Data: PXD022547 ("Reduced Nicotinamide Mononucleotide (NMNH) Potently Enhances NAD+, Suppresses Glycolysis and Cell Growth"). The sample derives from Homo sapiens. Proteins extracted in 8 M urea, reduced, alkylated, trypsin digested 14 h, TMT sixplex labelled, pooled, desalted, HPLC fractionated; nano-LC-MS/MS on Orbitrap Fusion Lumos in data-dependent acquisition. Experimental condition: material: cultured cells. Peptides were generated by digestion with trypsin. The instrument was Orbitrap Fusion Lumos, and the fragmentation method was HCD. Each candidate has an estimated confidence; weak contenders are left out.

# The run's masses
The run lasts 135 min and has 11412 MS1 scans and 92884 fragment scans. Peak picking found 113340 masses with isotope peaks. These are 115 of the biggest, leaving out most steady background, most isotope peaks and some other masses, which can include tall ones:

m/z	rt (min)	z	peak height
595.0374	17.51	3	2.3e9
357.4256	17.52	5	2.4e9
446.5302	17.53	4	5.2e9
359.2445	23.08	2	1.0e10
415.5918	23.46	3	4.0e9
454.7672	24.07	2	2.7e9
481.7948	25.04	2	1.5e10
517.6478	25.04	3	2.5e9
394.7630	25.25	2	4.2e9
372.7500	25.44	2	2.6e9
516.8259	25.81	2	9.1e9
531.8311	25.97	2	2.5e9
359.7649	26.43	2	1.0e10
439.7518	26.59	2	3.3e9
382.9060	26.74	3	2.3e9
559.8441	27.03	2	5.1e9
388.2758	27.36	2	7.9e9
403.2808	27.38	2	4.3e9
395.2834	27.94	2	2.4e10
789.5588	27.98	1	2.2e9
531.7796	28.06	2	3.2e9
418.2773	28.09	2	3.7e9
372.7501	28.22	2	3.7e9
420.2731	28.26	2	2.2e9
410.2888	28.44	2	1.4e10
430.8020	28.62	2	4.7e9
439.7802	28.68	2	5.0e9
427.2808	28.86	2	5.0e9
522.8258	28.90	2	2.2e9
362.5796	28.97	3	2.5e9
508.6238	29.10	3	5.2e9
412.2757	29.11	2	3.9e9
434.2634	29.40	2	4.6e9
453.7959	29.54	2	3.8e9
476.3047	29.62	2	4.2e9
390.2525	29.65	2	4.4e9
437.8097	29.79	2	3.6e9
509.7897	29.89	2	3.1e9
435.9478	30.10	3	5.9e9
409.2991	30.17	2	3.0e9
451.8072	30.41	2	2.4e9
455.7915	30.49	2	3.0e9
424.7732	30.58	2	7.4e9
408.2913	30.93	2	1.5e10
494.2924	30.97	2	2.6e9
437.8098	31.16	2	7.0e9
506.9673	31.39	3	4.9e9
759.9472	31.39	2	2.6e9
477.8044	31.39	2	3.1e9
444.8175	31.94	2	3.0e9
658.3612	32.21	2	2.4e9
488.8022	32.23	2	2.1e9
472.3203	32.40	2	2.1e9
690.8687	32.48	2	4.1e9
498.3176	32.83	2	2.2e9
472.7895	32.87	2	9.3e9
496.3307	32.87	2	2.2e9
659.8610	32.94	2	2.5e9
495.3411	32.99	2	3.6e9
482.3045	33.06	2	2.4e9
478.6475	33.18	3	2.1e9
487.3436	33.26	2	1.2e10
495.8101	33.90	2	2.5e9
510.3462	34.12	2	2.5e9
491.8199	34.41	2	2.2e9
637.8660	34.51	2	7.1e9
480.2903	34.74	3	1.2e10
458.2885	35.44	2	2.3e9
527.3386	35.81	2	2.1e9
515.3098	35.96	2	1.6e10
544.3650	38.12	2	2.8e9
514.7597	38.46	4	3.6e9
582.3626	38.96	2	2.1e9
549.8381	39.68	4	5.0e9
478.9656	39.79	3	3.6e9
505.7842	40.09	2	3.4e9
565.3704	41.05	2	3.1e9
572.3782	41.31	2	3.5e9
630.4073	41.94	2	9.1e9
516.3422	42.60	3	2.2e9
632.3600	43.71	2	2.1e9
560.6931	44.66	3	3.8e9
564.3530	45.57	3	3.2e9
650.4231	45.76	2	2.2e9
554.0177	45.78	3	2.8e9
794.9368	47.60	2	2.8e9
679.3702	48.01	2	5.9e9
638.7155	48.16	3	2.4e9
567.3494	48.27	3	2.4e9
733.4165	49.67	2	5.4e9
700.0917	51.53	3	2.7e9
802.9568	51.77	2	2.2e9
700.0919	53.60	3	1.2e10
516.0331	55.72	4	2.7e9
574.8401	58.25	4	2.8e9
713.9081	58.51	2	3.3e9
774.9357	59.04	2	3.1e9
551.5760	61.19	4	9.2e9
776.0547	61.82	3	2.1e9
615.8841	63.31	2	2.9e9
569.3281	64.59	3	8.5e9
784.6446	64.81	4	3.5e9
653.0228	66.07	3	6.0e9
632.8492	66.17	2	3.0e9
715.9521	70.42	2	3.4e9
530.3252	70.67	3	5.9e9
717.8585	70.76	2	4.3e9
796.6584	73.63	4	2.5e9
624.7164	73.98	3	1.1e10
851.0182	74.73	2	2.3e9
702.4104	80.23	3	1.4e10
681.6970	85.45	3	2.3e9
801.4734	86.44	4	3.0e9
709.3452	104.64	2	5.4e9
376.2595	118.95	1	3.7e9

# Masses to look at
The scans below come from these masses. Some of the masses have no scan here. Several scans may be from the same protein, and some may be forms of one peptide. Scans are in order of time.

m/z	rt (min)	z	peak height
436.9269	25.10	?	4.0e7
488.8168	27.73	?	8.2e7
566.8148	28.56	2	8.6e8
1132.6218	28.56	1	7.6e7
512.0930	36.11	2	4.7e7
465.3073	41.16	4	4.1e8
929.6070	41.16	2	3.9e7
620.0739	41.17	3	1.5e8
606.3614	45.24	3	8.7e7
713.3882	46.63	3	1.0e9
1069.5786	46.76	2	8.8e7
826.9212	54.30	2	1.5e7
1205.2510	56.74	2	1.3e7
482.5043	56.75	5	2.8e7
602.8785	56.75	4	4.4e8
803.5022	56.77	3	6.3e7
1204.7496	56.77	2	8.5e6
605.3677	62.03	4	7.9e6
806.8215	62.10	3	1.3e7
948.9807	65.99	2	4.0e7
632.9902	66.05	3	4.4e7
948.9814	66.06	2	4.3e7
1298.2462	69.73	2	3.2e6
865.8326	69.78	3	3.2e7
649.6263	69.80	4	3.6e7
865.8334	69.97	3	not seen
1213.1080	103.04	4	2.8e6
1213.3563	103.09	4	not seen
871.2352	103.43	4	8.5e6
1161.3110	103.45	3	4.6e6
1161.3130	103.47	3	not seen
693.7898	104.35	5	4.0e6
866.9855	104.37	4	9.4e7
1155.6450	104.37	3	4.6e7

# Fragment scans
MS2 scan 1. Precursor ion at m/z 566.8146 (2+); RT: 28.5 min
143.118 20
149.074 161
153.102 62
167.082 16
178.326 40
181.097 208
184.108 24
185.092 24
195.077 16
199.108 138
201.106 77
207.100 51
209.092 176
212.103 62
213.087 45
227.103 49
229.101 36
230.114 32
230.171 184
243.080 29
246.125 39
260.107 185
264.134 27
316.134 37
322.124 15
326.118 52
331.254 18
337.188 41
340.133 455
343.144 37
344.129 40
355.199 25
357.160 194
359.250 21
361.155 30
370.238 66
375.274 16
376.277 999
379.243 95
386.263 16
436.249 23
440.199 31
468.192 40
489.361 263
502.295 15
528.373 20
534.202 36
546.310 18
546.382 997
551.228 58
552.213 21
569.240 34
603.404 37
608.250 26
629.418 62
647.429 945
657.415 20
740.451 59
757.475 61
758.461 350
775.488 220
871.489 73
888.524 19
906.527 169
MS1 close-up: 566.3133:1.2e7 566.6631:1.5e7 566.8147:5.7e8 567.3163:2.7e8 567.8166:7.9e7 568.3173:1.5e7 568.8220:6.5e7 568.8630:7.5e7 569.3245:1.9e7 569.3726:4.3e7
Fragment ions: 376.277 = y(1) | 489.361 = y(2) | 546.382 = y(3) | 647.429 = y(4) | 775.488 = y(5) | 906.527 = y(6) | 502.295 = y(7)^2+ | 227.103 = b(2) | 359.250 = y(1)-NH3 | 528.373 = y(3)-H2O | 629.418 = y(4)-H2O | 757.475 = y(5)-H2O | 758.461 = y(5)-NH3 | 379.243 = y(5)-H2O^2+ | 888.524 = y(6)-H2O | 209.092 = b(2)-H2O | 340.133 = b(3)-H2O | 468.192 = b(4)-H2O | 569.240 = b(5)-H2O | 199.108 = a(2) | 201.106 = int. PM-CO | 212.103 = int. QT-H2O | 229.101 = int. PM | 230.114 = int. QT | 260.107 = int. MQ | 343.144 = int. MQT-H2O | 357.160 = int. PMQ | 361.155 = int. MQT | 230.171 = whole tag
Call: EPMQTGIK(+229.16) (firm)
From: ATP synthase F(1) complex subunit alpha, mitochondrial (ATP5F1A, P25705)

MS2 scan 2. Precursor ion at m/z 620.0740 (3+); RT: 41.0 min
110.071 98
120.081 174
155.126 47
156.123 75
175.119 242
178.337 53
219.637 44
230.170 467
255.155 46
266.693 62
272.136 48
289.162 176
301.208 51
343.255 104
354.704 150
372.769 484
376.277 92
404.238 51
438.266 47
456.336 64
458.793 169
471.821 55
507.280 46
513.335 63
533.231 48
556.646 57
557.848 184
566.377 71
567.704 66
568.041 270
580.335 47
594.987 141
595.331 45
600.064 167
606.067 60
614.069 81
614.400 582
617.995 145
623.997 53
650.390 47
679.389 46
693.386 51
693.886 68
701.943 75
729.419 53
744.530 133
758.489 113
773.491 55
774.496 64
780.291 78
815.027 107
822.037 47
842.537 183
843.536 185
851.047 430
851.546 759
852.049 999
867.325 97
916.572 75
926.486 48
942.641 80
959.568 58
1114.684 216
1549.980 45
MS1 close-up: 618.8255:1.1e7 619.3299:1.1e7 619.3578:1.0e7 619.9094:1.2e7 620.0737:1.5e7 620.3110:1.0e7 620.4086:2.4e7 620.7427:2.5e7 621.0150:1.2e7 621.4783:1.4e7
Fragment ions: 175.119 = y(1) | 266.693 = y(2)^2+ | 744.530 = y(4) | 372.769 = y(4)^2+ | 916.572 = y(6) | 458.793 = y(6)^2+ | 701.943 = y(8)^2+ | 758.489 = y(9)^2+ | 343.255 = b(1) | 456.336 = b(2) | 942.641 = b(4) | 471.821 = b(4)^2+ | 1114.684 = b(6) | 557.848 = b(6)^2+ | 614.400 = b(7)^2+ | 614.069 = prec-H2O^3+ | 230.170 = whole tag
Call: (+229.16)-LIK(+229.16)EGDIVK(+229.16)R (firm)
From: ATP synthase F(1) complex subunit alpha, mitochondrial (ATP5F1A, P25705)

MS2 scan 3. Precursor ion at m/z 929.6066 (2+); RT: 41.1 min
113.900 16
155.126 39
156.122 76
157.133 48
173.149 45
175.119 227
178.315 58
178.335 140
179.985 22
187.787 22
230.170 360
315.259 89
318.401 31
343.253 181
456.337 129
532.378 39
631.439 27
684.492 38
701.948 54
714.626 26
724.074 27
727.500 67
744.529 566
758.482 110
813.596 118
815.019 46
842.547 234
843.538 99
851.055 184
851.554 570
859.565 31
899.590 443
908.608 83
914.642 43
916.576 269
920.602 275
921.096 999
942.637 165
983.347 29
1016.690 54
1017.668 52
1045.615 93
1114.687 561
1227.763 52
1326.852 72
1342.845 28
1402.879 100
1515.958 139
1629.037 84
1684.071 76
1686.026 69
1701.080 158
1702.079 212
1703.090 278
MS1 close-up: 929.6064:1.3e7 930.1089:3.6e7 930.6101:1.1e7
Same neutral mass as scan 2, in a different charge state and at about the same time. Shared peaks include that scan's b(2), b(4), b(6), y(1), y(4), y(6), y(8)^2+ and y(9)^2+.
Fragment ions: 175.119 = y(1) | 532.378 = y(2) | 631.439 = y(3) | 744.529 = y(4) | 859.565 = y(5) | 916.576 = y(6) | 1045.615 = y(7) | 1402.879 = y(8) | 701.948 = y(8)^2+ | 1515.958 = y(9) | 758.482 = y(9)^2+ | 343.253 = b(1) | 456.337 = b(2) | 813.596 = b(3) | 942.637 = b(4) | 1114.687 = b(6) | 1227.763 = b(7) | 1326.852 = b(8) | 1684.071 = b(9) | 842.547 = b(9)^2+ | 727.500 = y(4)-NH3 | 315.259 = a(1) | 914.642 = a(4) | 920.602 = prec-H2O^2+ | 921.096 = prec-NH3^2+ | 230.170 = whole tag
Call: (+229.16)-LIK(+229.16)EGDIVK(+229.16)R (firm)
From: ATP synthase F(1) complex subunit alpha, mitochondrial (ATP5F1A, P25705)

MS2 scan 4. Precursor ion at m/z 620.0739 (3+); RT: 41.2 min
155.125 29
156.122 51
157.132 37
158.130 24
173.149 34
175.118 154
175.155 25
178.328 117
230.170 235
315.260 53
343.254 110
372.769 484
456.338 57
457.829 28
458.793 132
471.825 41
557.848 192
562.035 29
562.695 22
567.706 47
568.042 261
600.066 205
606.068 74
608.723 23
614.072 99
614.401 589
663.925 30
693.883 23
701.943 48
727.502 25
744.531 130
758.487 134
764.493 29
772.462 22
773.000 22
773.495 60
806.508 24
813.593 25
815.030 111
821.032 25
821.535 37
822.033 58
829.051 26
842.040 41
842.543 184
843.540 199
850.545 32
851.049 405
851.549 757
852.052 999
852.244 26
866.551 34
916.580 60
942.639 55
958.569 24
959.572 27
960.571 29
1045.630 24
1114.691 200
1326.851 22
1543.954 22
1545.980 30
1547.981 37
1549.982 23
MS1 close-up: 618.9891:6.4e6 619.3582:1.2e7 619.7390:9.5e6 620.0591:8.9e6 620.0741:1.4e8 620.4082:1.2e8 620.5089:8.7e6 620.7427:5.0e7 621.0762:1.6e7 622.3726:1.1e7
The same precursor as scan 2 and at about the same time. Recurring here: that scan's b(6)^2+, y(1), y(4), y(4)^2+, y(6), y(6)^2+, y(8)^2+ and y(9)^2+.
Fragment ions: 175.118 = y(1) | 744.531 = y(4) | 372.769 = y(4)^2+ | 916.580 = y(6) | 458.793 = y(6)^2+ | 1045.630 = y(7) | 701.943 = y(8)^2+ | 758.487 = y(9)^2+ | 343.254 = b(1) | 456.338 = b(2) | 813.593 = b(3) | 942.639 = b(4) | 471.825 = b(4)^2+ | 1114.691 = b(6) | 557.848 = b(6)^2+ | 1326.851 = b(8) | 663.925 = b(8)^2+ | 727.502 = y(4)-NH3 | 315.260 = a(1) | 614.072 = prec-H2O^3+ | 230.170 = whole tag
Call: (+229.16)-LIK(+229.16)EGDIVK(+229.16)R (firm)
From: ATP synthase F(1) complex subunit alpha, mitochondrial (ATP5F1A, P25705)

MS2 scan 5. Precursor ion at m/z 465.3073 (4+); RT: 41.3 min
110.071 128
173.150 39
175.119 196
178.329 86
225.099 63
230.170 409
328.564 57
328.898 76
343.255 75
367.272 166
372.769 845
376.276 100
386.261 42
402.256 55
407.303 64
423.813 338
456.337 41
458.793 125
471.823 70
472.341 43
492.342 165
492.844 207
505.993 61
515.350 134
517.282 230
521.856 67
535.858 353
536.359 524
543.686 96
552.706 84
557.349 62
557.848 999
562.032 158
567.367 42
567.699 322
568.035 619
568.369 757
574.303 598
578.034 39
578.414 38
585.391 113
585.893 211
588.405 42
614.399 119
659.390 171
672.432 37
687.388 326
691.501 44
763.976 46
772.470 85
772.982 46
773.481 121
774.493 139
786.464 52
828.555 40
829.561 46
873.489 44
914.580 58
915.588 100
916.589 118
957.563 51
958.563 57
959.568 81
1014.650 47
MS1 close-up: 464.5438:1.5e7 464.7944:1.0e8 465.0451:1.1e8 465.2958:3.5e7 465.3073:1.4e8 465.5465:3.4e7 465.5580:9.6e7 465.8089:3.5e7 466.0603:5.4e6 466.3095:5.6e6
The same neutral mass as scan 2, at another charge and at about the same time. Shared peaks include that scan's b(1), b(2), b(4)^2+, b(6)^2+, y(1), y(4)^2+ and y(6)^2+.
Fragment ions: 175.119 = y(1) | 372.769 = y(4)^2+ | 458.793 = y(6)^2+ | 505.993 = y(9)^3+ | 343.255 = b(1) | 456.337 = b(2) | 407.303 = b(3)^2+ | 471.823 = b(4)^2+ | 557.848 = b(6)^2+ | 562.032 = b(9)^3+ | 515.350 = y(2)-NH3 | 230.170 = whole tag
Call: (+229.16)-LIK(+229.16)EGDIVK(+229.16)R (firm)
From: ATP synthase F(1) complex subunit alpha, mitochondrial (ATP5F1A, P25705)
Looks chimeric with: (+229.16)-TADGIVSHLK(+229.16)K(+229.16)/4 at m/z 464.79, with 376.276 = y(1) | 402.256 = b(2) | 517.282 = b(3) | 574.303 = b(4) | 687.388 = b(5) | 873.489 = b(7)

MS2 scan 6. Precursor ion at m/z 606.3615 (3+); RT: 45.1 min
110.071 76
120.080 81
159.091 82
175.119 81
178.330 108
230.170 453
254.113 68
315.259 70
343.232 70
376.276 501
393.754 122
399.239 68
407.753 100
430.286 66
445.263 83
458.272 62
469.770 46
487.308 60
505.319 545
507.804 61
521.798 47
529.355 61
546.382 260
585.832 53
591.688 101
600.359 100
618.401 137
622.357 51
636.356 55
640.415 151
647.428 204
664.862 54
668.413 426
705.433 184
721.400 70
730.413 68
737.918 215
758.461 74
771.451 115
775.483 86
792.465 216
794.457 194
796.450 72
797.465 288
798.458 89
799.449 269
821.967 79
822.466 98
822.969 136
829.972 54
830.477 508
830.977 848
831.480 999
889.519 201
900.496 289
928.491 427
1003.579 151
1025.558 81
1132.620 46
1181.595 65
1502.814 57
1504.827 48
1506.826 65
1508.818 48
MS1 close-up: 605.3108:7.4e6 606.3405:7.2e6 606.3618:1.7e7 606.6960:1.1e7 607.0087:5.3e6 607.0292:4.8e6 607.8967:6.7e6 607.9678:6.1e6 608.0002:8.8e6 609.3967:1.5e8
Compared with scan 1, this peptide measures about 684.45 Da heavier. Recurring here: scan 1's y(1), y(3), y(4) and y(5).
Fragment ions: 376.276 = y(1) | 546.382 = y(3) | 647.428 = y(4) | 775.483 = y(5) | 1003.579 = y(7) | 1132.620 = y(8) | 737.918 = y(11)^2+ | 430.286 = b(2) | 529.355 = b(3) | 343.232 = b(4)^2+ | 407.753 = b(5)^2+ | 521.798 = b(7)^2+ | 585.832 = b(8)^2+ | 636.356 = b(9)^2+ | 664.862 = b(10)^2+ | 721.400 = b(11)^2+ | 758.461 = y(5)-NH3 | 797.465 = b(5)-NH3 | 399.239 = b(5)-NH3^2+ | 1025.558 = b(7)-NH3 | 315.259 = a(1) | 600.359 = prec-H2O^3+ | 230.170 = whole tag
Call: (+229.16)-ISVREPMQTGIK(+229.16) (firm)
From: ATP synthase F(1) complex subunit alpha, mitochondrial (ATP5F1A, P25705)

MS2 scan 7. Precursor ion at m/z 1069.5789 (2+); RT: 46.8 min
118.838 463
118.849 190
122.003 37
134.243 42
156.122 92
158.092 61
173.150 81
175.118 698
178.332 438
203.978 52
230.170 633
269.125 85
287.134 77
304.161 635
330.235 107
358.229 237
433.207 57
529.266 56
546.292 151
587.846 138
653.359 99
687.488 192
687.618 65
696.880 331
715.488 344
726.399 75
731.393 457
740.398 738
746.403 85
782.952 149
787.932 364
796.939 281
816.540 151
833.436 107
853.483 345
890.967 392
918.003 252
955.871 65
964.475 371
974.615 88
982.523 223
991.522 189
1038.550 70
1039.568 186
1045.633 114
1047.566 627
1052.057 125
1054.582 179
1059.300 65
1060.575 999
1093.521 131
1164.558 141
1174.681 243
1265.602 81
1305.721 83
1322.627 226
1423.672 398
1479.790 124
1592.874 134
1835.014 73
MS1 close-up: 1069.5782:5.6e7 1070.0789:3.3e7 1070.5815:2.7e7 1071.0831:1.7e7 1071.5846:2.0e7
Fragment ions: 175.118 = y(1) | 304.161 = y(2) | 433.207 = y(3) | 546.292 = y(4) | 746.403 = y(6) | 833.436 = y(7) | 964.475 = y(8) | 1093.521 = y(9) | 1164.558 = y(10) | 1265.602 = y(11) | 1322.627 = y(12) | 1423.672 = y(13) | 890.967 = y(14)^2+ | 358.229 = b(1) | 715.488 = b(2) | 816.540 = b(3) | 974.615 = b(5) | 1045.633 = b(6) | 1174.681 = b(7) | 587.846 = b(7)^2+ | 1305.721 = b(8) | 653.359 = b(8)^2+ | 696.880 = b(9)^2+ | 1479.790 = b(10) | 740.398 = b(10)^2+ | 1592.874 = b(11) | 796.939 = b(11)^2+ | 853.483 = b(12)^2+ | 1835.014 = b(13) | 918.003 = b(13)^2+ | 982.523 = b(14)^2+ | 158.092 = y(1)-NH3 | 287.134 = y(2)-NH3 | 529.266 = y(4)-NH3 | 731.393 = b(10)-H2O^2+ | 787.932 = b(11)-H2O^2+ | 330.235 = a(1) | 687.488 = a(2) | 1060.575 = prec-H2O^2+ | 230.170 = whole tag
Call: (+229.16)-QK(+229.16)TGTAEMSSILEER (firm)
From: ATP synthase F(1) complex subunit alpha, mitochondrial (ATP5F1A, P25705)

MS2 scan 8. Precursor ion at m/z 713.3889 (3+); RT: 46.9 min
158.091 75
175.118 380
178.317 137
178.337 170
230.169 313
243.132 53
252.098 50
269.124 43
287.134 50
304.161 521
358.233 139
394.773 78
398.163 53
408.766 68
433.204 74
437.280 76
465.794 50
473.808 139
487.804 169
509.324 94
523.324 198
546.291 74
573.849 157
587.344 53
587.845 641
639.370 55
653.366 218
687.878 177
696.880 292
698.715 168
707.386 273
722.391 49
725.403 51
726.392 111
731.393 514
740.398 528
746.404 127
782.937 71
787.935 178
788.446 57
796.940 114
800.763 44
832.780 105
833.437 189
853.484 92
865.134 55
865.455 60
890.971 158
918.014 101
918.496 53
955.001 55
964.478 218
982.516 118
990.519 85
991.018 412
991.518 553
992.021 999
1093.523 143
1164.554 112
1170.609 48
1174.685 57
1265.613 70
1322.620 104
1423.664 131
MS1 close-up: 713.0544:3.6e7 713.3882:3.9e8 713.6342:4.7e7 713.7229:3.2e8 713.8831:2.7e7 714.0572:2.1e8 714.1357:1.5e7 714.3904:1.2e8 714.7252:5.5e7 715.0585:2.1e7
The same neutral mass as scan 7, in a different charge state and at about the same time. Recurring here: that scan's y(7), y(8), y(9), y(10), y(11), y(12), y(13) and y(14)^2+.
Fragment ions: 175.118 = y(1) | 304.161 = y(2) | 433.204 = y(3) | 546.291 = y(4) | 746.404 = y(6) | 833.437 = y(7) | 964.478 = y(8) | 1093.523 = y(9) | 1164.554 = y(10) | 1265.613 = y(11) | 1322.620 = y(12) | 1423.664 = y(13) | 890.971 = y(14)^2+ | 358.233 = b(1) | 408.766 = b(3)^2+ | 437.280 = b(4)^2+ | 487.804 = b(5)^2+ | 523.324 = b(6)^2+ | 1174.685 = b(7) | 587.845 = b(7)^2+ | 653.366 = b(8)^2+ | 696.880 = b(9)^2+ | 740.398 = b(10)^2+ | 796.940 = b(11)^2+ | 853.484 = b(12)^2+ | 918.014 = b(13)^2+ | 982.516 = b(14)^2+ | 158.091 = y(1)-NH3 | 287.134 = y(2)-NH3 | 687.878 = b(9)-H2O^2+ | 731.393 = b(10)-H2O^2+ | 787.935 = b(11)-H2O^2+ | 707.386 = prec-H2O^3+ | 243.132 = int. LE | 230.169 = whole tag
Call: (+229.16)-QK(+229.16)TGTAEMSSILEER (firm)
From: ATP synthase F(1) complex subunit alpha, mitochondrial (ATP5F1A, P25705)

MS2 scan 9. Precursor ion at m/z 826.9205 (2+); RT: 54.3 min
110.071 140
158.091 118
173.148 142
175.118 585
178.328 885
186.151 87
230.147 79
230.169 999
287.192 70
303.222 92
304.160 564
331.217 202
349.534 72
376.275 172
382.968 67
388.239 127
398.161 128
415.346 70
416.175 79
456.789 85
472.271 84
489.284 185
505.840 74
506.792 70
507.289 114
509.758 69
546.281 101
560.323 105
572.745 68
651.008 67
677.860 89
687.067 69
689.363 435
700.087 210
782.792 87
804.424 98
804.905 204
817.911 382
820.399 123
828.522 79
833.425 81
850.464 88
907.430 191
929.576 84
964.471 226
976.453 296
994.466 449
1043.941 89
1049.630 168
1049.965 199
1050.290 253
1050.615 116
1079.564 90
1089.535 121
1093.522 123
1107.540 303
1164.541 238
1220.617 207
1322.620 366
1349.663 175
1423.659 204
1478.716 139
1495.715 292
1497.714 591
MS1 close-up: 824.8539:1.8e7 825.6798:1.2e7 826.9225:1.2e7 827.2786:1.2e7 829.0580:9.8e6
Relative to scan 7, this peptide measures about 485.32 Da lighter. The peaks in common include that scan's y(1), y(2), y(4), y(7), y(8), y(9), y(10) and y(12). Moved by the same mass: scan 7's b(3) to 331.217 (b(1) here), b(6) to 560.323 (b(4) here), b(7) to 689.363 (b(5) here), b(8) to 820.399 (b(6) here), b(10) to 994.466 (b(8) here).
Fragment ions: 175.118 = y(1) | 304.160 = y(2) | 546.281 = y(4) | 833.425 = y(7) | 964.471 = y(8) | 1093.522 = y(9) | 1164.541 = y(10) | 1322.620 = y(12) | 331.217 = b(1) | 388.239 = b(2) | 489.284 = b(3) | 560.323 = b(4) | 689.363 = b(5) | 820.399 = b(6) | 907.430 = b(7) | 994.466 = b(8) | 1107.540 = b(9) | 1220.617 = b(10) | 1349.663 = b(11) | 1478.716 = b(12) | 158.091 = y(1)-NH3 | 416.175 = y(3)-NH3 | 976.453 = b(8)-H2O | 1089.535 = b(9)-H2O | 303.222 = a(1) | 817.911 = prec-H2O^2+ | 230.169 = whole tag
Call: (+229.16)-TGTAEMSSILEER (firm)
From: ATP synthase F(1) complex subunit alpha, mitochondrial (ATP5F1A, P25705)

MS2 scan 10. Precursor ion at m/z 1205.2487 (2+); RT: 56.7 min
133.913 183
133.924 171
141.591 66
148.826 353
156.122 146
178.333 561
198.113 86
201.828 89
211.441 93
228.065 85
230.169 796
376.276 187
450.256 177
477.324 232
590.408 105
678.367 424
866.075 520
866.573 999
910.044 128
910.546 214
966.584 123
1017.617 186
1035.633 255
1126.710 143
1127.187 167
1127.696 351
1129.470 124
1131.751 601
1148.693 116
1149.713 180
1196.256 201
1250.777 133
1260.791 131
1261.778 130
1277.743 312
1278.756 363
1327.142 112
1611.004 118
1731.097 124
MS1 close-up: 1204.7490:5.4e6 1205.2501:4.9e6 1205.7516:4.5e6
Fragment ions: 376.276 = y(1) | 477.324 = y(2) | 590.408 = y(3) | 1131.751 = y(6) | 1260.791 = y(7) | 866.075 = y(9)^2+ | 450.256 = b(2) | 678.367 = b(4) | 1035.633 = b(5) | 1277.743 = b(7) | 910.044 = b(10)^2+ | 966.584 = b(11)^2+ | 1017.617 = b(5)-H2O | 230.169 = whole tag | 866.573 = y(9)^2+ isotope | 910.546 = b(10)^2+ isotope | 1278.756 = b(7) isotope
Call: (+229.16)-GYLDK(+229.16)LEPSK(+229.16)ITK(+229.16) via the M+1 peak (firm)
From: ATP synthase F(1) complex subunit alpha, mitochondrial (ATP5F1A, P25705)

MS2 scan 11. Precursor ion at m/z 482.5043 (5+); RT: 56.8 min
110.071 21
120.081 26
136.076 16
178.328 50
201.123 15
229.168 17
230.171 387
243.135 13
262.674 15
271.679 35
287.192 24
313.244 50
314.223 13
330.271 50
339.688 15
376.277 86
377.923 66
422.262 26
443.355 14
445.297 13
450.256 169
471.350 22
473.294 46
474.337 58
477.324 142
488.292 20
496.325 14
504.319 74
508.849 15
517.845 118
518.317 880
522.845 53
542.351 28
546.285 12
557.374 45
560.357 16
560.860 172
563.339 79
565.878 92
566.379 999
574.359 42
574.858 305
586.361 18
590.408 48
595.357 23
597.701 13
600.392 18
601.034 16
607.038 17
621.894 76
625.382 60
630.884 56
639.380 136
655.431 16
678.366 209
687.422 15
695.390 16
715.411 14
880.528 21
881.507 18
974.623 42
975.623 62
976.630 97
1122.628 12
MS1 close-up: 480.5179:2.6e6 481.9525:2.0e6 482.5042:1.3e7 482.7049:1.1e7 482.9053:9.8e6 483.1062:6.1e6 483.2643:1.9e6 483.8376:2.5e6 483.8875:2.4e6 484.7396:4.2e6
Fragment ions: 376.277 = y(1) | 477.324 = y(2) | 590.408 = y(3) | 474.337 = y(4)^2+ | 566.379 = y(6)^2+ | 377.923 = y(6)^3+ | 287.192 = b(1) | 450.256 = b(2) | 563.339 = b(3) | 678.366 = b(4) | 518.317 = b(5)^2+ | 574.858 = b(6)^2+ | 639.380 = b(7)^2+ | 607.038 = b(10)^3+ | 508.849 = y(5)-H2O^2+ | 557.374 = y(6)-H2O^2+ | 621.894 = y(7)-H2O^2+ | 422.262 = a(2) | 243.135 = int. LE | 443.355 = int. K(+229.16)L-CO | 445.297 = int. SK(+229.16) | 471.350 = int. K(+229.16)L | 473.294 = int. DK(+229.16) | 542.351 = int. PSK(+229.16) | 600.392 = int. K(+229.16)LE | 655.431 = int. PSK(+229.16)I | 136.076 = immonium Y | 230.171 = whole tag
Call: (+229.16)-GYLDK(+229.16)LEPSK(+229.16)ITK(+229.16) (firm)
From: ATP synthase F(1) complex subunit alpha, mitochondrial (ATP5F1A, P25705)

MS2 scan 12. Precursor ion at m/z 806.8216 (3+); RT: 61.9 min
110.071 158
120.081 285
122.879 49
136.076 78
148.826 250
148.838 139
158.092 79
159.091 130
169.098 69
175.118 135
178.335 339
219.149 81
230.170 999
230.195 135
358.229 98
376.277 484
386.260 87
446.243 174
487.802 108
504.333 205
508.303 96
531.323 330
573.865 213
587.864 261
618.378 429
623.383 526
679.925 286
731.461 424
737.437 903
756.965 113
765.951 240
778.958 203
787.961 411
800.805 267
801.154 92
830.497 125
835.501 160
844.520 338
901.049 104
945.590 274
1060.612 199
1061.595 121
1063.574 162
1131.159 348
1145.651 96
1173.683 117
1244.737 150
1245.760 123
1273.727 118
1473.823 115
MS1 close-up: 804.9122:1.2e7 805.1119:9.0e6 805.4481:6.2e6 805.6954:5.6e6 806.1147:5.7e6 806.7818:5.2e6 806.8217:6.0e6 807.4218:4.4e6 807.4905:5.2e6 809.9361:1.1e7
Fragment ions: 376.277 = y(1) | 504.333 = y(2) | 618.378 = y(3) | 731.461 = y(4) | 945.590 = y(6) | 1060.612 = y(7) | 1244.737 = y(9) | 358.229 = b(1) | 487.802 = b(5)^2+ | 531.323 = b(6)^2+ | 587.864 = b(7)^2+ | 1245.760 = b(8) | 623.383 = b(8)^2+ | 679.925 = b(9)^2+ | 737.437 = b(10)^2+ | 787.961 = b(11)^2+ | 901.049 = b(13)^2+ | 778.958 = b(11)-H2O^2+ | 835.501 = b(12)-H2O^2+ | 801.154 = prec-NH3^3+ | 230.170 = whole tag
Call: (+229.16)-QTGK(+229.16)TSIAIDTIINQK(+229.16) (firm)
From: ATP synthase F(1) complex subunit alpha, mitochondrial (ATP5F1A, P25705)

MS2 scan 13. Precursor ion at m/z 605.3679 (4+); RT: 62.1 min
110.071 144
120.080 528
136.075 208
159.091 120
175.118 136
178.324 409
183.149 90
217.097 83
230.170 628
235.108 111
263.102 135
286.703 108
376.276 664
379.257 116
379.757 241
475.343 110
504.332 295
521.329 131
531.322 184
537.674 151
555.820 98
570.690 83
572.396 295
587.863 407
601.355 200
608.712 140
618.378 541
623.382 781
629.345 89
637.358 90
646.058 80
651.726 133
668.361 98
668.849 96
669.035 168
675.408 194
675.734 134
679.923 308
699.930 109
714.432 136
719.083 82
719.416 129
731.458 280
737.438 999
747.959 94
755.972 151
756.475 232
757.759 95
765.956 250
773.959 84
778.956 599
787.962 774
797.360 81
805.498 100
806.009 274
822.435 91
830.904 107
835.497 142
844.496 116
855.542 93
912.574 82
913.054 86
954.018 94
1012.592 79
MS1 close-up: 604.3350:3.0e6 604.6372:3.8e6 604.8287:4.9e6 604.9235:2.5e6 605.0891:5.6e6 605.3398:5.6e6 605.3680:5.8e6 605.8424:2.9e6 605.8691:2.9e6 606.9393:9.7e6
The same neutral mass as scan 12, at another charge and at about the same time. Recurring here: that scan's b(8)^2+, b(9)^2+, b(10)^2+, b(11)^2+, y(1), y(2), y(3) and y(4).
Fragment ions: 376.276 = y(1) | 504.332 = y(2) | 618.378 = y(3) | 731.458 = y(4) | 531.322 = b(6)^2+ | 587.863 = b(7)^2+ | 623.382 = b(8)^2+ | 679.923 = b(9)^2+ | 737.438 = b(10)^2+ | 787.962 = b(11)^2+ | 844.496 = b(12)^2+ | 601.355 = y(3)-NH3 | 714.432 = y(4)-NH3 | 855.542 = b(4)-H2O | 778.956 = b(11)-H2O^2+ | 835.497 = b(12)-H2O^2+ | 230.170 = whole tag
Call: (+229.16)-QTGK(+229.16)TSIAIDTIINQK(+229.16) (firm)
From: ATP synthase F(1) complex subunit alpha, mitochondrial (ATP5F1A, P25705)

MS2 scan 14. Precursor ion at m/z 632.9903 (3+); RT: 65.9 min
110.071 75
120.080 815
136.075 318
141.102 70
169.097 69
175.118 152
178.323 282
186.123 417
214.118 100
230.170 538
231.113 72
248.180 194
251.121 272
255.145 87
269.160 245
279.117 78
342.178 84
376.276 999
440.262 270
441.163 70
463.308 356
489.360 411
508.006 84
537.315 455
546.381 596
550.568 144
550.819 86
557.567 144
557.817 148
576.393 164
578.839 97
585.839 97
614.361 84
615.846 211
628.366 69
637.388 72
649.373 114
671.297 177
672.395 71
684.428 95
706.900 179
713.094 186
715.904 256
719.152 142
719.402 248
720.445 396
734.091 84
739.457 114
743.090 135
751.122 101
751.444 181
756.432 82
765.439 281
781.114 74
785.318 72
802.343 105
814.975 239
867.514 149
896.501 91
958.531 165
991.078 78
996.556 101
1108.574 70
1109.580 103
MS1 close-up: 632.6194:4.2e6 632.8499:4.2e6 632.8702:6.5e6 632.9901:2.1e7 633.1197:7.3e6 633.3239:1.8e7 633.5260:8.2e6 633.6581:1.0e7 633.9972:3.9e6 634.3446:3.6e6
Fragment ions: 376.276 = y(1) | 489.360 = y(2) | 546.381 = y(3) | 720.445 = y(5) | 867.514 = y(6) | 996.556 = y(7) | 214.118 = b(2) | 342.178 = b(3) | 671.297 = b(6) | 802.343 = b(7) | 785.318 = b(7)-NH3 | 186.123 = a(2) | 120.080 = immonium F | 230.170 = whole tag
Call: NVQAEEMVEFSSGLK(+229.16) (firm)
From: ATP synthase F(1) complex subunit alpha, mitochondrial (ATP5F1A, P25705)

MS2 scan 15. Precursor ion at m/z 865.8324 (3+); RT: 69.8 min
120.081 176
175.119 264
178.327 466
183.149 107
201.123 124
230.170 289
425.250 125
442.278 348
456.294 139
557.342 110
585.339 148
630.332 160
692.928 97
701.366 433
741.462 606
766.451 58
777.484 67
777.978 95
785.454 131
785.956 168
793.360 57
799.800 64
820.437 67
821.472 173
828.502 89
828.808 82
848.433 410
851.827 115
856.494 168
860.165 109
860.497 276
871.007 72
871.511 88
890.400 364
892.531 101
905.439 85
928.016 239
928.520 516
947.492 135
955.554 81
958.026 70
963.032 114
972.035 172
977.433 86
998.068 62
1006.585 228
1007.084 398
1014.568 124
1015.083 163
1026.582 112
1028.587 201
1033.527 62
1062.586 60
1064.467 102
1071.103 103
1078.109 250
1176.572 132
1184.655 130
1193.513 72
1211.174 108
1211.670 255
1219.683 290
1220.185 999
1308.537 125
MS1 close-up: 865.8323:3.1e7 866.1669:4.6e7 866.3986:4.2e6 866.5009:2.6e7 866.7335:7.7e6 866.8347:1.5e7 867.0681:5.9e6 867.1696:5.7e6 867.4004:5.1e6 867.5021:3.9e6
Fragment ions: 175.119 = y(1) | 442.278 = y(4) | 741.462 = y(7) | 856.494 = y(8) | 955.554 = y(9) | 1026.582 = y(10) | 777.484 = y(13)^2+ | 201.123 = b(2) | 456.294 = b(4) | 585.339 = b(5) | 785.454 = b(12)^2+ | 928.016 = b(15)^2+ | 1211.174 = b(21)^2+ | 425.250 = y(4)-NH3 | 963.032 = b(16)-NH3^2+ | 557.342 = a(5) | 860.165 = prec-NH3^3+ | 230.170 = whole tag | 785.956 = b(12)^2+ isotope | 860.497 = prec-NH3^3+ isotope | 928.520 = b(15)^2+ isotope | 1211.670 = b(21)^2+ isotope
Call: ISVREPMQTGIK(+229.16)AVDSLVPIGR (good)
From: ATP synthase F(1) complex subunit alpha, mitochondrial (ATP5F1A, P25705)

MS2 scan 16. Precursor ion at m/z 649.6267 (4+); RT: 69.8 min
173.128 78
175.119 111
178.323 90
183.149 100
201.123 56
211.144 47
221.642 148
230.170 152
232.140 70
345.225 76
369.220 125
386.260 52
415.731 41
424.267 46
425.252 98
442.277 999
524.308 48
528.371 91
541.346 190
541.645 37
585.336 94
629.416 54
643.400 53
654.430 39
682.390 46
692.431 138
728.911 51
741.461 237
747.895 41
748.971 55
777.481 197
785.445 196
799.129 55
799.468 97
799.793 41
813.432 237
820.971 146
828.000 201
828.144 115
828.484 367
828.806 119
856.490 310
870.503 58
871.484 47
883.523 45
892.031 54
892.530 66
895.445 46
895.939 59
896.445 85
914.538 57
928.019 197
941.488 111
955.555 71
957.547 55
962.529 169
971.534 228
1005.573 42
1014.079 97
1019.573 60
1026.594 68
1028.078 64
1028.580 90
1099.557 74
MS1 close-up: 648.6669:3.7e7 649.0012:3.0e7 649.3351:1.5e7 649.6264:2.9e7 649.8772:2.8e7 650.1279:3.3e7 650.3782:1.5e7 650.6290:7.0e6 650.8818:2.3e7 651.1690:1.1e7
Same neutral mass as scan 15, in a different charge state and at about the same time. Shared peaks include that scan's b(15)^2+, y(1), y(4), y(7), y(8), y(9), y(10) and y(13)^2+.
Fragment ions: 175.119 = y(1) | 232.140 = y(2) | 345.225 = y(3) | 442.277 = y(4) | 221.642 = y(4)^2+ | 541.346 = y(5) | 654.430 = y(6) | 741.461 = y(7) | 856.490 = y(8) | 955.555 = y(9) | 1026.594 = y(10) | 692.431 = y(11)^2+ | 748.971 = y(12)^2+ | 777.481 = y(13)^2+ | 828.000 = y(14)^2+ | 892.031 = y(15)^2+ | 957.547 = y(16)^2+ | 799.129 = y(20)^3+ | 828.144 = y(21)^3+ | 201.123 = b(2) | 585.336 = b(5) | 682.390 = b(6) | 813.432 = b(7) | 941.488 = b(8) | 1099.557 = b(10) | 785.445 = b(12)^2+ | 820.971 = b(13)^2+ | 870.503 = b(14)^2+ | 928.019 = b(15)^2+ | 971.534 = b(16)^2+ | 1028.078 = b(17)^2+ | 424.267 = y(4)-H2O | 425.252 = y(4)-NH3 | 883.523 = y(15)-NH3^2+ | 962.529 = b(16)-H2O^2+ | 1019.573 = b(17)-NH3^2+ | 173.128 = a(2) | 183.149 = int. PI-CO | 211.144 = int. PI | 528.371 = int. GIK(+229.16) | 629.416 = int. TGIK(+229.16) | 643.400 = int. K(+229.16)AVD | 230.170 = whole tag | 799.468 = y(20)^3+ isotope | 892.530 = y(15)^2+ isotope | 1028.580 = b(17)^2+ isotope
Call: ISVREPMQTGIK(+229.16)AVDSLVPIGR (firm)
From: ATP synthase F(1) complex subunit alpha, mitochondrial (ATP5F1A, P25705)

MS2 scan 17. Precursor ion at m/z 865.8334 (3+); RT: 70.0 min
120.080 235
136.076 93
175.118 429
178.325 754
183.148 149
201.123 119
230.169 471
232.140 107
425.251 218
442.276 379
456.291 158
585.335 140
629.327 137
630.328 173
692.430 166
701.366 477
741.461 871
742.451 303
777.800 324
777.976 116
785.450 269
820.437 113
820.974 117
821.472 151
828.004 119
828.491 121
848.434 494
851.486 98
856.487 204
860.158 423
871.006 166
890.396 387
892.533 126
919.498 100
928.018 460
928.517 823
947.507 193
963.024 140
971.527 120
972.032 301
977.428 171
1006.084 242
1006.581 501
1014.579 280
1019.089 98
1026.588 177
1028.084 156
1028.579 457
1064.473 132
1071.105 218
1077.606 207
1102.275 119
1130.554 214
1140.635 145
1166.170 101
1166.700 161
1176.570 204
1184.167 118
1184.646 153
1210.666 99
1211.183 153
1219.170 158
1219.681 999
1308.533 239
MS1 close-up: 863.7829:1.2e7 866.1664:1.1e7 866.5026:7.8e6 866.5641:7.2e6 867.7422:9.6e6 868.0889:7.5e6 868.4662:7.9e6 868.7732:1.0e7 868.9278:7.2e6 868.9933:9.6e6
Same neutral mass as scan 16, at another charge and at about the same time. Recurring here: that scan's y(1), y(2), y(4), y(7), y(8), y(10), y(11)^2+ and y(14)^2+.
Fragment ions: 175.118 = y(1) | 232.140 = y(2) | 442.276 = y(4) | 741.461 = y(7) | 856.487 = y(8) | 1026.588 = y(10) | 692.430 = y(11)^2+ | 828.004 = y(14)^2+ | 1006.084 = y(17)^2+ | 201.123 = b(2) | 456.291 = b(4) | 585.335 = b(5) | 785.450 = b(12)^2+ | 820.974 = b(13)^2+ | 928.018 = b(15)^2+ | 971.527 = b(16)^2+ | 1028.084 = b(17)^2+ | 1077.606 = b(18)^2+ | 1211.183 = b(21)^2+ | 425.251 = y(4)-NH3 | 919.498 = b(15)-NH3^2+ | 963.024 = b(16)-NH3^2+ | 860.158 = prec-NH3^3+ | 230.169 = whole tag | 821.472 = b(13)^2+ isotope | 928.517 = b(15)^2+ isotope | 1006.581 = y(17)^2+ isotope
Call: ISVREPMQTGIK(+229.16)AVDSLVPIGR (firm)
From: ATP synthase F(1) complex subunit alpha, mitochondrial (ATP5F1A, P25705)

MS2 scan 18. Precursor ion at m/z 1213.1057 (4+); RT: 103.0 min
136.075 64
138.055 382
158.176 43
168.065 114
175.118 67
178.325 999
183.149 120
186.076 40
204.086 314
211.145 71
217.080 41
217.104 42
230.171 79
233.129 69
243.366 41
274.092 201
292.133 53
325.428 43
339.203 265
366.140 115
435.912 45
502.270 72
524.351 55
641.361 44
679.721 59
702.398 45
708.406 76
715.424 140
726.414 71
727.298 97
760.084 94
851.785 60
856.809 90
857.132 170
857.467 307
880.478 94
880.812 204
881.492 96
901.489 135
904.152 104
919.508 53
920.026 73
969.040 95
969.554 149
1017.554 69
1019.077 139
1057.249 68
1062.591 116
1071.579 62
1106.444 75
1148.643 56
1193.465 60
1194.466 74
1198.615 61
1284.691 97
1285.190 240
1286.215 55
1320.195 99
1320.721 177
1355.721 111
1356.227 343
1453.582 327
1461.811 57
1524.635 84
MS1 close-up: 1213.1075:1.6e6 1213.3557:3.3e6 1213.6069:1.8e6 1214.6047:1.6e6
Fragment ions: no ion series assigned
Call: unknown

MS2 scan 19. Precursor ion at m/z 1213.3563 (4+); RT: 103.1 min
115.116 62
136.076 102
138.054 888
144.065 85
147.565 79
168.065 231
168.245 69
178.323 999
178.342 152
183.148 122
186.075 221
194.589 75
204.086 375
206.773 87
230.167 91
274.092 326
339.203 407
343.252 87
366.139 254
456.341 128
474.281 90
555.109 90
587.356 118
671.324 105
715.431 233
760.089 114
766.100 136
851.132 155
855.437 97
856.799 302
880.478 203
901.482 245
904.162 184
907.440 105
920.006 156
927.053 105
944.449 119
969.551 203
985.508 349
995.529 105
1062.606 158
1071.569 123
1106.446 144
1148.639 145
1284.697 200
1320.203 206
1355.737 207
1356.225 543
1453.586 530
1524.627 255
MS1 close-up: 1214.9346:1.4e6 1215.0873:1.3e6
Fragment ions: 671.324 = y(5) | 1106.446 = y(9) | 1453.586 = y(12) | 1524.627 = y(13) | 715.431 = b(4) | 901.482 = b(6) | 1284.697 = b(20)^2+ | 856.799 = b(20)^3+ | 1320.203 = b(21)^2+ | 880.478 = b(21)^3+ | 1355.737 = b(22)^2+ | 904.162 = b(22)^3+ | 339.203 = int. PLQ | 136.076 = immonium Y
Call: (+229.16)-RLTDADAMK(+229.16)YTIVVSATASDAAPLQYLAPYSGC(+57.02)SMGEYFR via the M+2 peak (tentative)
From: ATP synthase F(1) complex subunit alpha, mitochondrial (ATP5F1A, P25705), if the peptide is right

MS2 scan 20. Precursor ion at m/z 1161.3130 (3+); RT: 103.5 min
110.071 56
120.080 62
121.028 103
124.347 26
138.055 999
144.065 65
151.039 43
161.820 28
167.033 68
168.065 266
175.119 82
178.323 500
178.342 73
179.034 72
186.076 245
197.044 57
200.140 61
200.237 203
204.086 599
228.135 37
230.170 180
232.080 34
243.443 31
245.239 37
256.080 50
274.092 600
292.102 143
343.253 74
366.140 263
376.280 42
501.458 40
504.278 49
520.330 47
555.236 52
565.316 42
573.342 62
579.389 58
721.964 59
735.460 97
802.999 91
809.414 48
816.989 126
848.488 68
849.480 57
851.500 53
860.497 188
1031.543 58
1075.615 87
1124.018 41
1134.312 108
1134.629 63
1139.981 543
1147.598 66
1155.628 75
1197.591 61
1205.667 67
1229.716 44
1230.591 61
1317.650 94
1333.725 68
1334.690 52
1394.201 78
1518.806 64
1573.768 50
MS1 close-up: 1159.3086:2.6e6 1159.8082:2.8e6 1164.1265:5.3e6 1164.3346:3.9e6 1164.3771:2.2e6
Fragment ions: 175.119 = y(1) | 565.316 = y(5) | 848.488 = y(8) | 1075.615 = y(10) | 1333.725 = y(12) | 343.253 = b(1) | 573.342 = b(3) | 735.460 = b(9)^2+ | 816.989 = b(10)^2+ | 860.497 = b(11)^2+ | 851.500 = b(11)-H2O^2+ | 230.170 = whole tag
Call: (+229.16)-LTELLK(+229.16)QGQYSPM(+15.99)AIEEQVAVIYAGVR via the M+1 peak (fair)
From: ATP synthase F(1) complex subunit alpha, mitochondrial (ATP5F1A, P25705), if the peptide is right

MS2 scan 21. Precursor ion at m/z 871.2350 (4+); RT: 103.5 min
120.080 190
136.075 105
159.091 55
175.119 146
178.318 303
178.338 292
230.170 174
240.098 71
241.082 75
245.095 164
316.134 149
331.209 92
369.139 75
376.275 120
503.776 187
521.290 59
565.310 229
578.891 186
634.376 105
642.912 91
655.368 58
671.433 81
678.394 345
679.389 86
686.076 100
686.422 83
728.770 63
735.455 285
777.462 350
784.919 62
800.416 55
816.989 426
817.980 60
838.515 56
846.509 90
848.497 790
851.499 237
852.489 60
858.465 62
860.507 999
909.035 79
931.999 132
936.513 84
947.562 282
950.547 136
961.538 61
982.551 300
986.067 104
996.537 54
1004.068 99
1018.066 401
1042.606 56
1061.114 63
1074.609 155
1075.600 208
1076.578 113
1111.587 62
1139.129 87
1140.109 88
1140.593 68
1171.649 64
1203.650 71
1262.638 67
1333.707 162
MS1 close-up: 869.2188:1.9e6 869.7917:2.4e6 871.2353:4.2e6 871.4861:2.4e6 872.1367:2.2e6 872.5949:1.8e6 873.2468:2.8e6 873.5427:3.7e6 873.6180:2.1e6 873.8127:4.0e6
Fragment ions: 175.119 = y(1) | 331.209 = y(3) | 565.310 = y(5) | 678.394 = y(6) | 777.462 = y(7) | 848.497 = y(8) | 947.562 = y(9) | 1333.707 = y(12) | 686.422 = b(4) | 578.891 = b(6)^2+ | 642.912 = b(7)^2+ | 671.433 = b(8)^2+ | 735.455 = b(9)^2+ | 816.989 = b(10)^2+ | 860.507 = b(11)^2+ | 909.035 = b(12)^2+ | 982.551 = b(13)^2+ | 1018.066 = b(14)^2+ | 1074.609 = b(15)^2+ | 1139.129 = b(16)^2+ | 1203.650 = b(17)^2+ | 851.499 = b(11)-H2O^2+ | 245.095 = int. PM(+15.99) | 316.134 = int. PM(+15.99)A | 136.075 = immonium Y | 230.170 = whole tag
Call: (+229.16)-LTELLK(+229.16)QGQYSPM(+15.99)AIEEQVAVIYAGVR via the M+1 peak (firm)
From: ATP synthase F(1) complex subunit alpha, mitochondrial (ATP5F1A, P25705)

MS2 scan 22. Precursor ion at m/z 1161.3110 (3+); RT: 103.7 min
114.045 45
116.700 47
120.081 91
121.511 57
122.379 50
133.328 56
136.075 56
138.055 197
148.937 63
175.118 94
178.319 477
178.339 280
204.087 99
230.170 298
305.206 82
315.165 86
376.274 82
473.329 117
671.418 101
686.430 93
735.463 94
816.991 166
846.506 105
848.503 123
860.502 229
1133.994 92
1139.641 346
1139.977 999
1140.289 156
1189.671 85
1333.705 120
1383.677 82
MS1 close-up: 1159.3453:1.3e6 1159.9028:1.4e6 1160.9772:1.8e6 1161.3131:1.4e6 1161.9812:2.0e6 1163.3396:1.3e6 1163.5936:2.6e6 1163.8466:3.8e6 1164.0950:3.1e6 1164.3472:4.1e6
Fragment ions: 175.118 = y(1) | 848.503 = y(8) | 1333.705 = y(12) | 686.430 = b(4) | 671.418 = b(8)^2+ | 735.463 = b(9)^2+ | 816.991 = b(10)^2+ | 860.502 = b(11)^2+ | 1139.641 = prec-CH4SO^3+ | 136.075 = immonium Y | 230.170 = whole tag | 1139.977 = prec-CH4SO^3+ isotope
Call: (+229.16)-LTELLK(+229.16)QGQYSPM(+15.99)AIEEQVAVIYAGVR via the M+1 peak (good)
From: ATP synthase F(1) complex subunit alpha, mitochondrial (ATP5F1A, P25705)

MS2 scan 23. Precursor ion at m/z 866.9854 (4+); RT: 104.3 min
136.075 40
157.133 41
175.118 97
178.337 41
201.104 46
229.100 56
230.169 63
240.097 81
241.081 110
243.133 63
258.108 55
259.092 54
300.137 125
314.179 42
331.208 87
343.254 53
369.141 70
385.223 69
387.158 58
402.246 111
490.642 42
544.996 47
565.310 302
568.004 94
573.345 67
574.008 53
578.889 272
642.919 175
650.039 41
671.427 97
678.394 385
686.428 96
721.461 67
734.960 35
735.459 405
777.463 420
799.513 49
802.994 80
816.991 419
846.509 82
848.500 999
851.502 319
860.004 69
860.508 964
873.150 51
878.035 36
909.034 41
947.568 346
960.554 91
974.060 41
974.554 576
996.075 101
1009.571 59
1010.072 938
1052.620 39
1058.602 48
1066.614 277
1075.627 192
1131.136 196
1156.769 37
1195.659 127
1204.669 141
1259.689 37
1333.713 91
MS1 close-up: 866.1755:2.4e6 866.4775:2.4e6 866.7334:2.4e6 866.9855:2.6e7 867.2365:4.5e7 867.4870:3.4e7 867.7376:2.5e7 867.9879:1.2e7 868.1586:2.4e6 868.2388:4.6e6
Fragment ions: 175.118 = y(1) | 331.208 = y(3) | 402.246 = y(4) | 565.310 = y(5) | 678.394 = y(6) | 777.463 = y(7) | 848.500 = y(8) | 947.568 = y(9) | 1075.627 = y(10) | 1204.669 = y(11) | 1333.713 = y(12) | 343.254 = b(1) | 573.345 = b(3) | 686.428 = b(4) | 799.513 = b(5) | 1156.769 = b(6) | 578.889 = b(6)^2+ | 642.919 = b(7)^2+ | 671.427 = b(8)^2+ | 735.459 = b(9)^2+ | 816.991 = b(10)^2+ | 860.508 = b(11)^2+ | 909.034 = b(12)^2+ | 974.554 = b(13)^2+ | 1010.072 = b(14)^2+ | 1066.614 = b(15)^2+ | 1131.136 = b(16)^2+ | 1195.659 = b(17)^2+ | 1259.689 = b(18)^2+ | 314.179 = y(3)-NH3 | 385.223 = y(4)-NH3 | 1058.602 = y(10)-NH3 | 851.502 = b(11)-H2O^2+ | 201.104 = int. PM-CO | 229.100 = int. PM | 240.097 = int. EQ-H2O | 241.081 = int. EE-H2O | 243.133 = int. EL | 258.108 = int. EQ | 259.092 = int. EE | 300.137 = int. PMA | 136.075 = immonium Y | 230.169 = whole tag
Call: (+229.16)-LTELLK(+229.16)QGQYSPMAIEEQVAVIYAGVR (firm)
From: ATP synthase F(1) complex subunit alpha, mitochondrial (ATP5F1A, P25705)

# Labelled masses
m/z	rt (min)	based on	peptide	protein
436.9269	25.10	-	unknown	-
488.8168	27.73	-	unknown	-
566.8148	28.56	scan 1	EPMQTGIK(+229.16)	ATP5F1A
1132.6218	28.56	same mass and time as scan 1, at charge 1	EPMQTGIK(+229.16)	ATP5F1A
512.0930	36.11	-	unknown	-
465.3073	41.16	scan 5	(+229.16)-LIK(+229.16)EGDIVK(+229.16)R	ATP5F1A
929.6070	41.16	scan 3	(+229.16)-LIK(+229.16)EGDIVK(+229.16)R	ATP5F1A
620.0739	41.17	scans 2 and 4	(+229.16)-LIK(+229.16)EGDIVK(+229.16)R	ATP5F1A
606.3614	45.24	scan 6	(+229.16)-ISVREPMQTGIK(+229.16)	ATP5F1A
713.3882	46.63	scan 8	(+229.16)-QK(+229.16)TGTAEMSSILEER	ATP5F1A
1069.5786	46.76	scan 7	(+229.16)-QK(+229.16)TGTAEMSSILEER	ATP5F1A
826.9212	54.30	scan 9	(+229.16)-TGTAEMSSILEER	ATP5F1A
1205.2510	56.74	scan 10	(+229.16)-GYLDK(+229.16)LEPSK(+229.16)ITK(+229.16) via the M+1 peak	ATP5F1A
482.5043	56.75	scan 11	(+229.16)-GYLDK(+229.16)LEPSK(+229.16)ITK(+229.16)	ATP5F1A
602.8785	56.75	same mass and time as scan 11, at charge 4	(+229.16)-GYLDK(+229.16)LEPSK(+229.16)ITK(+229.16)	ATP5F1A
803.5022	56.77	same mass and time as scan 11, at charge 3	(+229.16)-GYLDK(+229.16)LEPSK(+229.16)ITK(+229.16)	ATP5F1A
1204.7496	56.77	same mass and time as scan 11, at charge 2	(+229.16)-GYLDK(+229.16)LEPSK(+229.16)ITK(+229.16)	ATP5F1A
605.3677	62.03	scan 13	(+229.16)-QTGK(+229.16)TSIAIDTIINQK(+229.16)	ATP5F1A
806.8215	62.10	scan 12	(+229.16)-QTGK(+229.16)TSIAIDTIINQK(+229.16)	ATP5F1A
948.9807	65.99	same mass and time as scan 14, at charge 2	NVQAEEMVEFSSGLK(+229.16)	ATP5F1A
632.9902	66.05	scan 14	NVQAEEMVEFSSGLK(+229.16)	ATP5F1A
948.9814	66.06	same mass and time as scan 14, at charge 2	NVQAEEMVEFSSGLK(+229.16)	ATP5F1A
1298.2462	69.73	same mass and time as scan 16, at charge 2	ISVREPMQTGIK(+229.16)AVDSLVPIGR	ATP5F1A
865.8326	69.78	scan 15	ISVREPMQTGIK(+229.16)AVDSLVPIGR	ATP5F1A
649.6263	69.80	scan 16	ISVREPMQTGIK(+229.16)AVDSLVPIGR	ATP5F1A
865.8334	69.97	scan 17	ISVREPMQTGIK(+229.16)AVDSLVPIGR	ATP5F1A
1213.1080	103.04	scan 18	unknown	-
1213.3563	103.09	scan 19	(+229.16)-RLTDADAMK(+229.16)YTIVVSATASDAAPLQYLAPYSGC(+57.02)SMGEYFR via the M+2 peak (uncertain)	ATP5F1A, if the peptide is right
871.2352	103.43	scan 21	(+229.16)-LTELLK(+229.16)QGQYSPM(+15.99)AIEEQVAVIYAGVR via the M+1 peak	ATP5F1A
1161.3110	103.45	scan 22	(+229.16)-LTELLK(+229.16)QGQYSPM(+15.99)AIEEQVAVIYAGVR via the M+1 peak	ATP5F1A
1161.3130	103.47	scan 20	(+229.16)-LTELLK(+229.16)QGQYSPM(+15.99)AIEEQVAVIYAGVR via the M+1 peak (uncertain)	ATP5F1A, if the peptide is right
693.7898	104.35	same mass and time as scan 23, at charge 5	(+229.16)-LTELLK(+229.16)QGQYSPMAIEEQVAVIYAGVR	ATP5F1A
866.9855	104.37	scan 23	(+229.16)-LTELLK(+229.16)QGQYSPMAIEEQVAVIYAGVR	ATP5F1A
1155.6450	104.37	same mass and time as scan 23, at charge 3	(+229.16)-LTELLK(+229.16)QGQYSPMAIEEQVAVIYAGVR	ATP5F1A

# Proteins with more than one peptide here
- Scans 1, 2, 3, 4, 5, 6, 7, 8, 9, 10, 11, 12, 13, 14, 15, 16, 17, 21, 22 and 23: 10 peptides of ATP synthase F(1) complex subunit alpha, mitochondrial (ATP5F1A, P25705). These scans cover residues 44-58, 89-103, 124-133, 183-204, 215-230 and 467-506 of its 553 residues. Scans 19 and 20 may belong here too.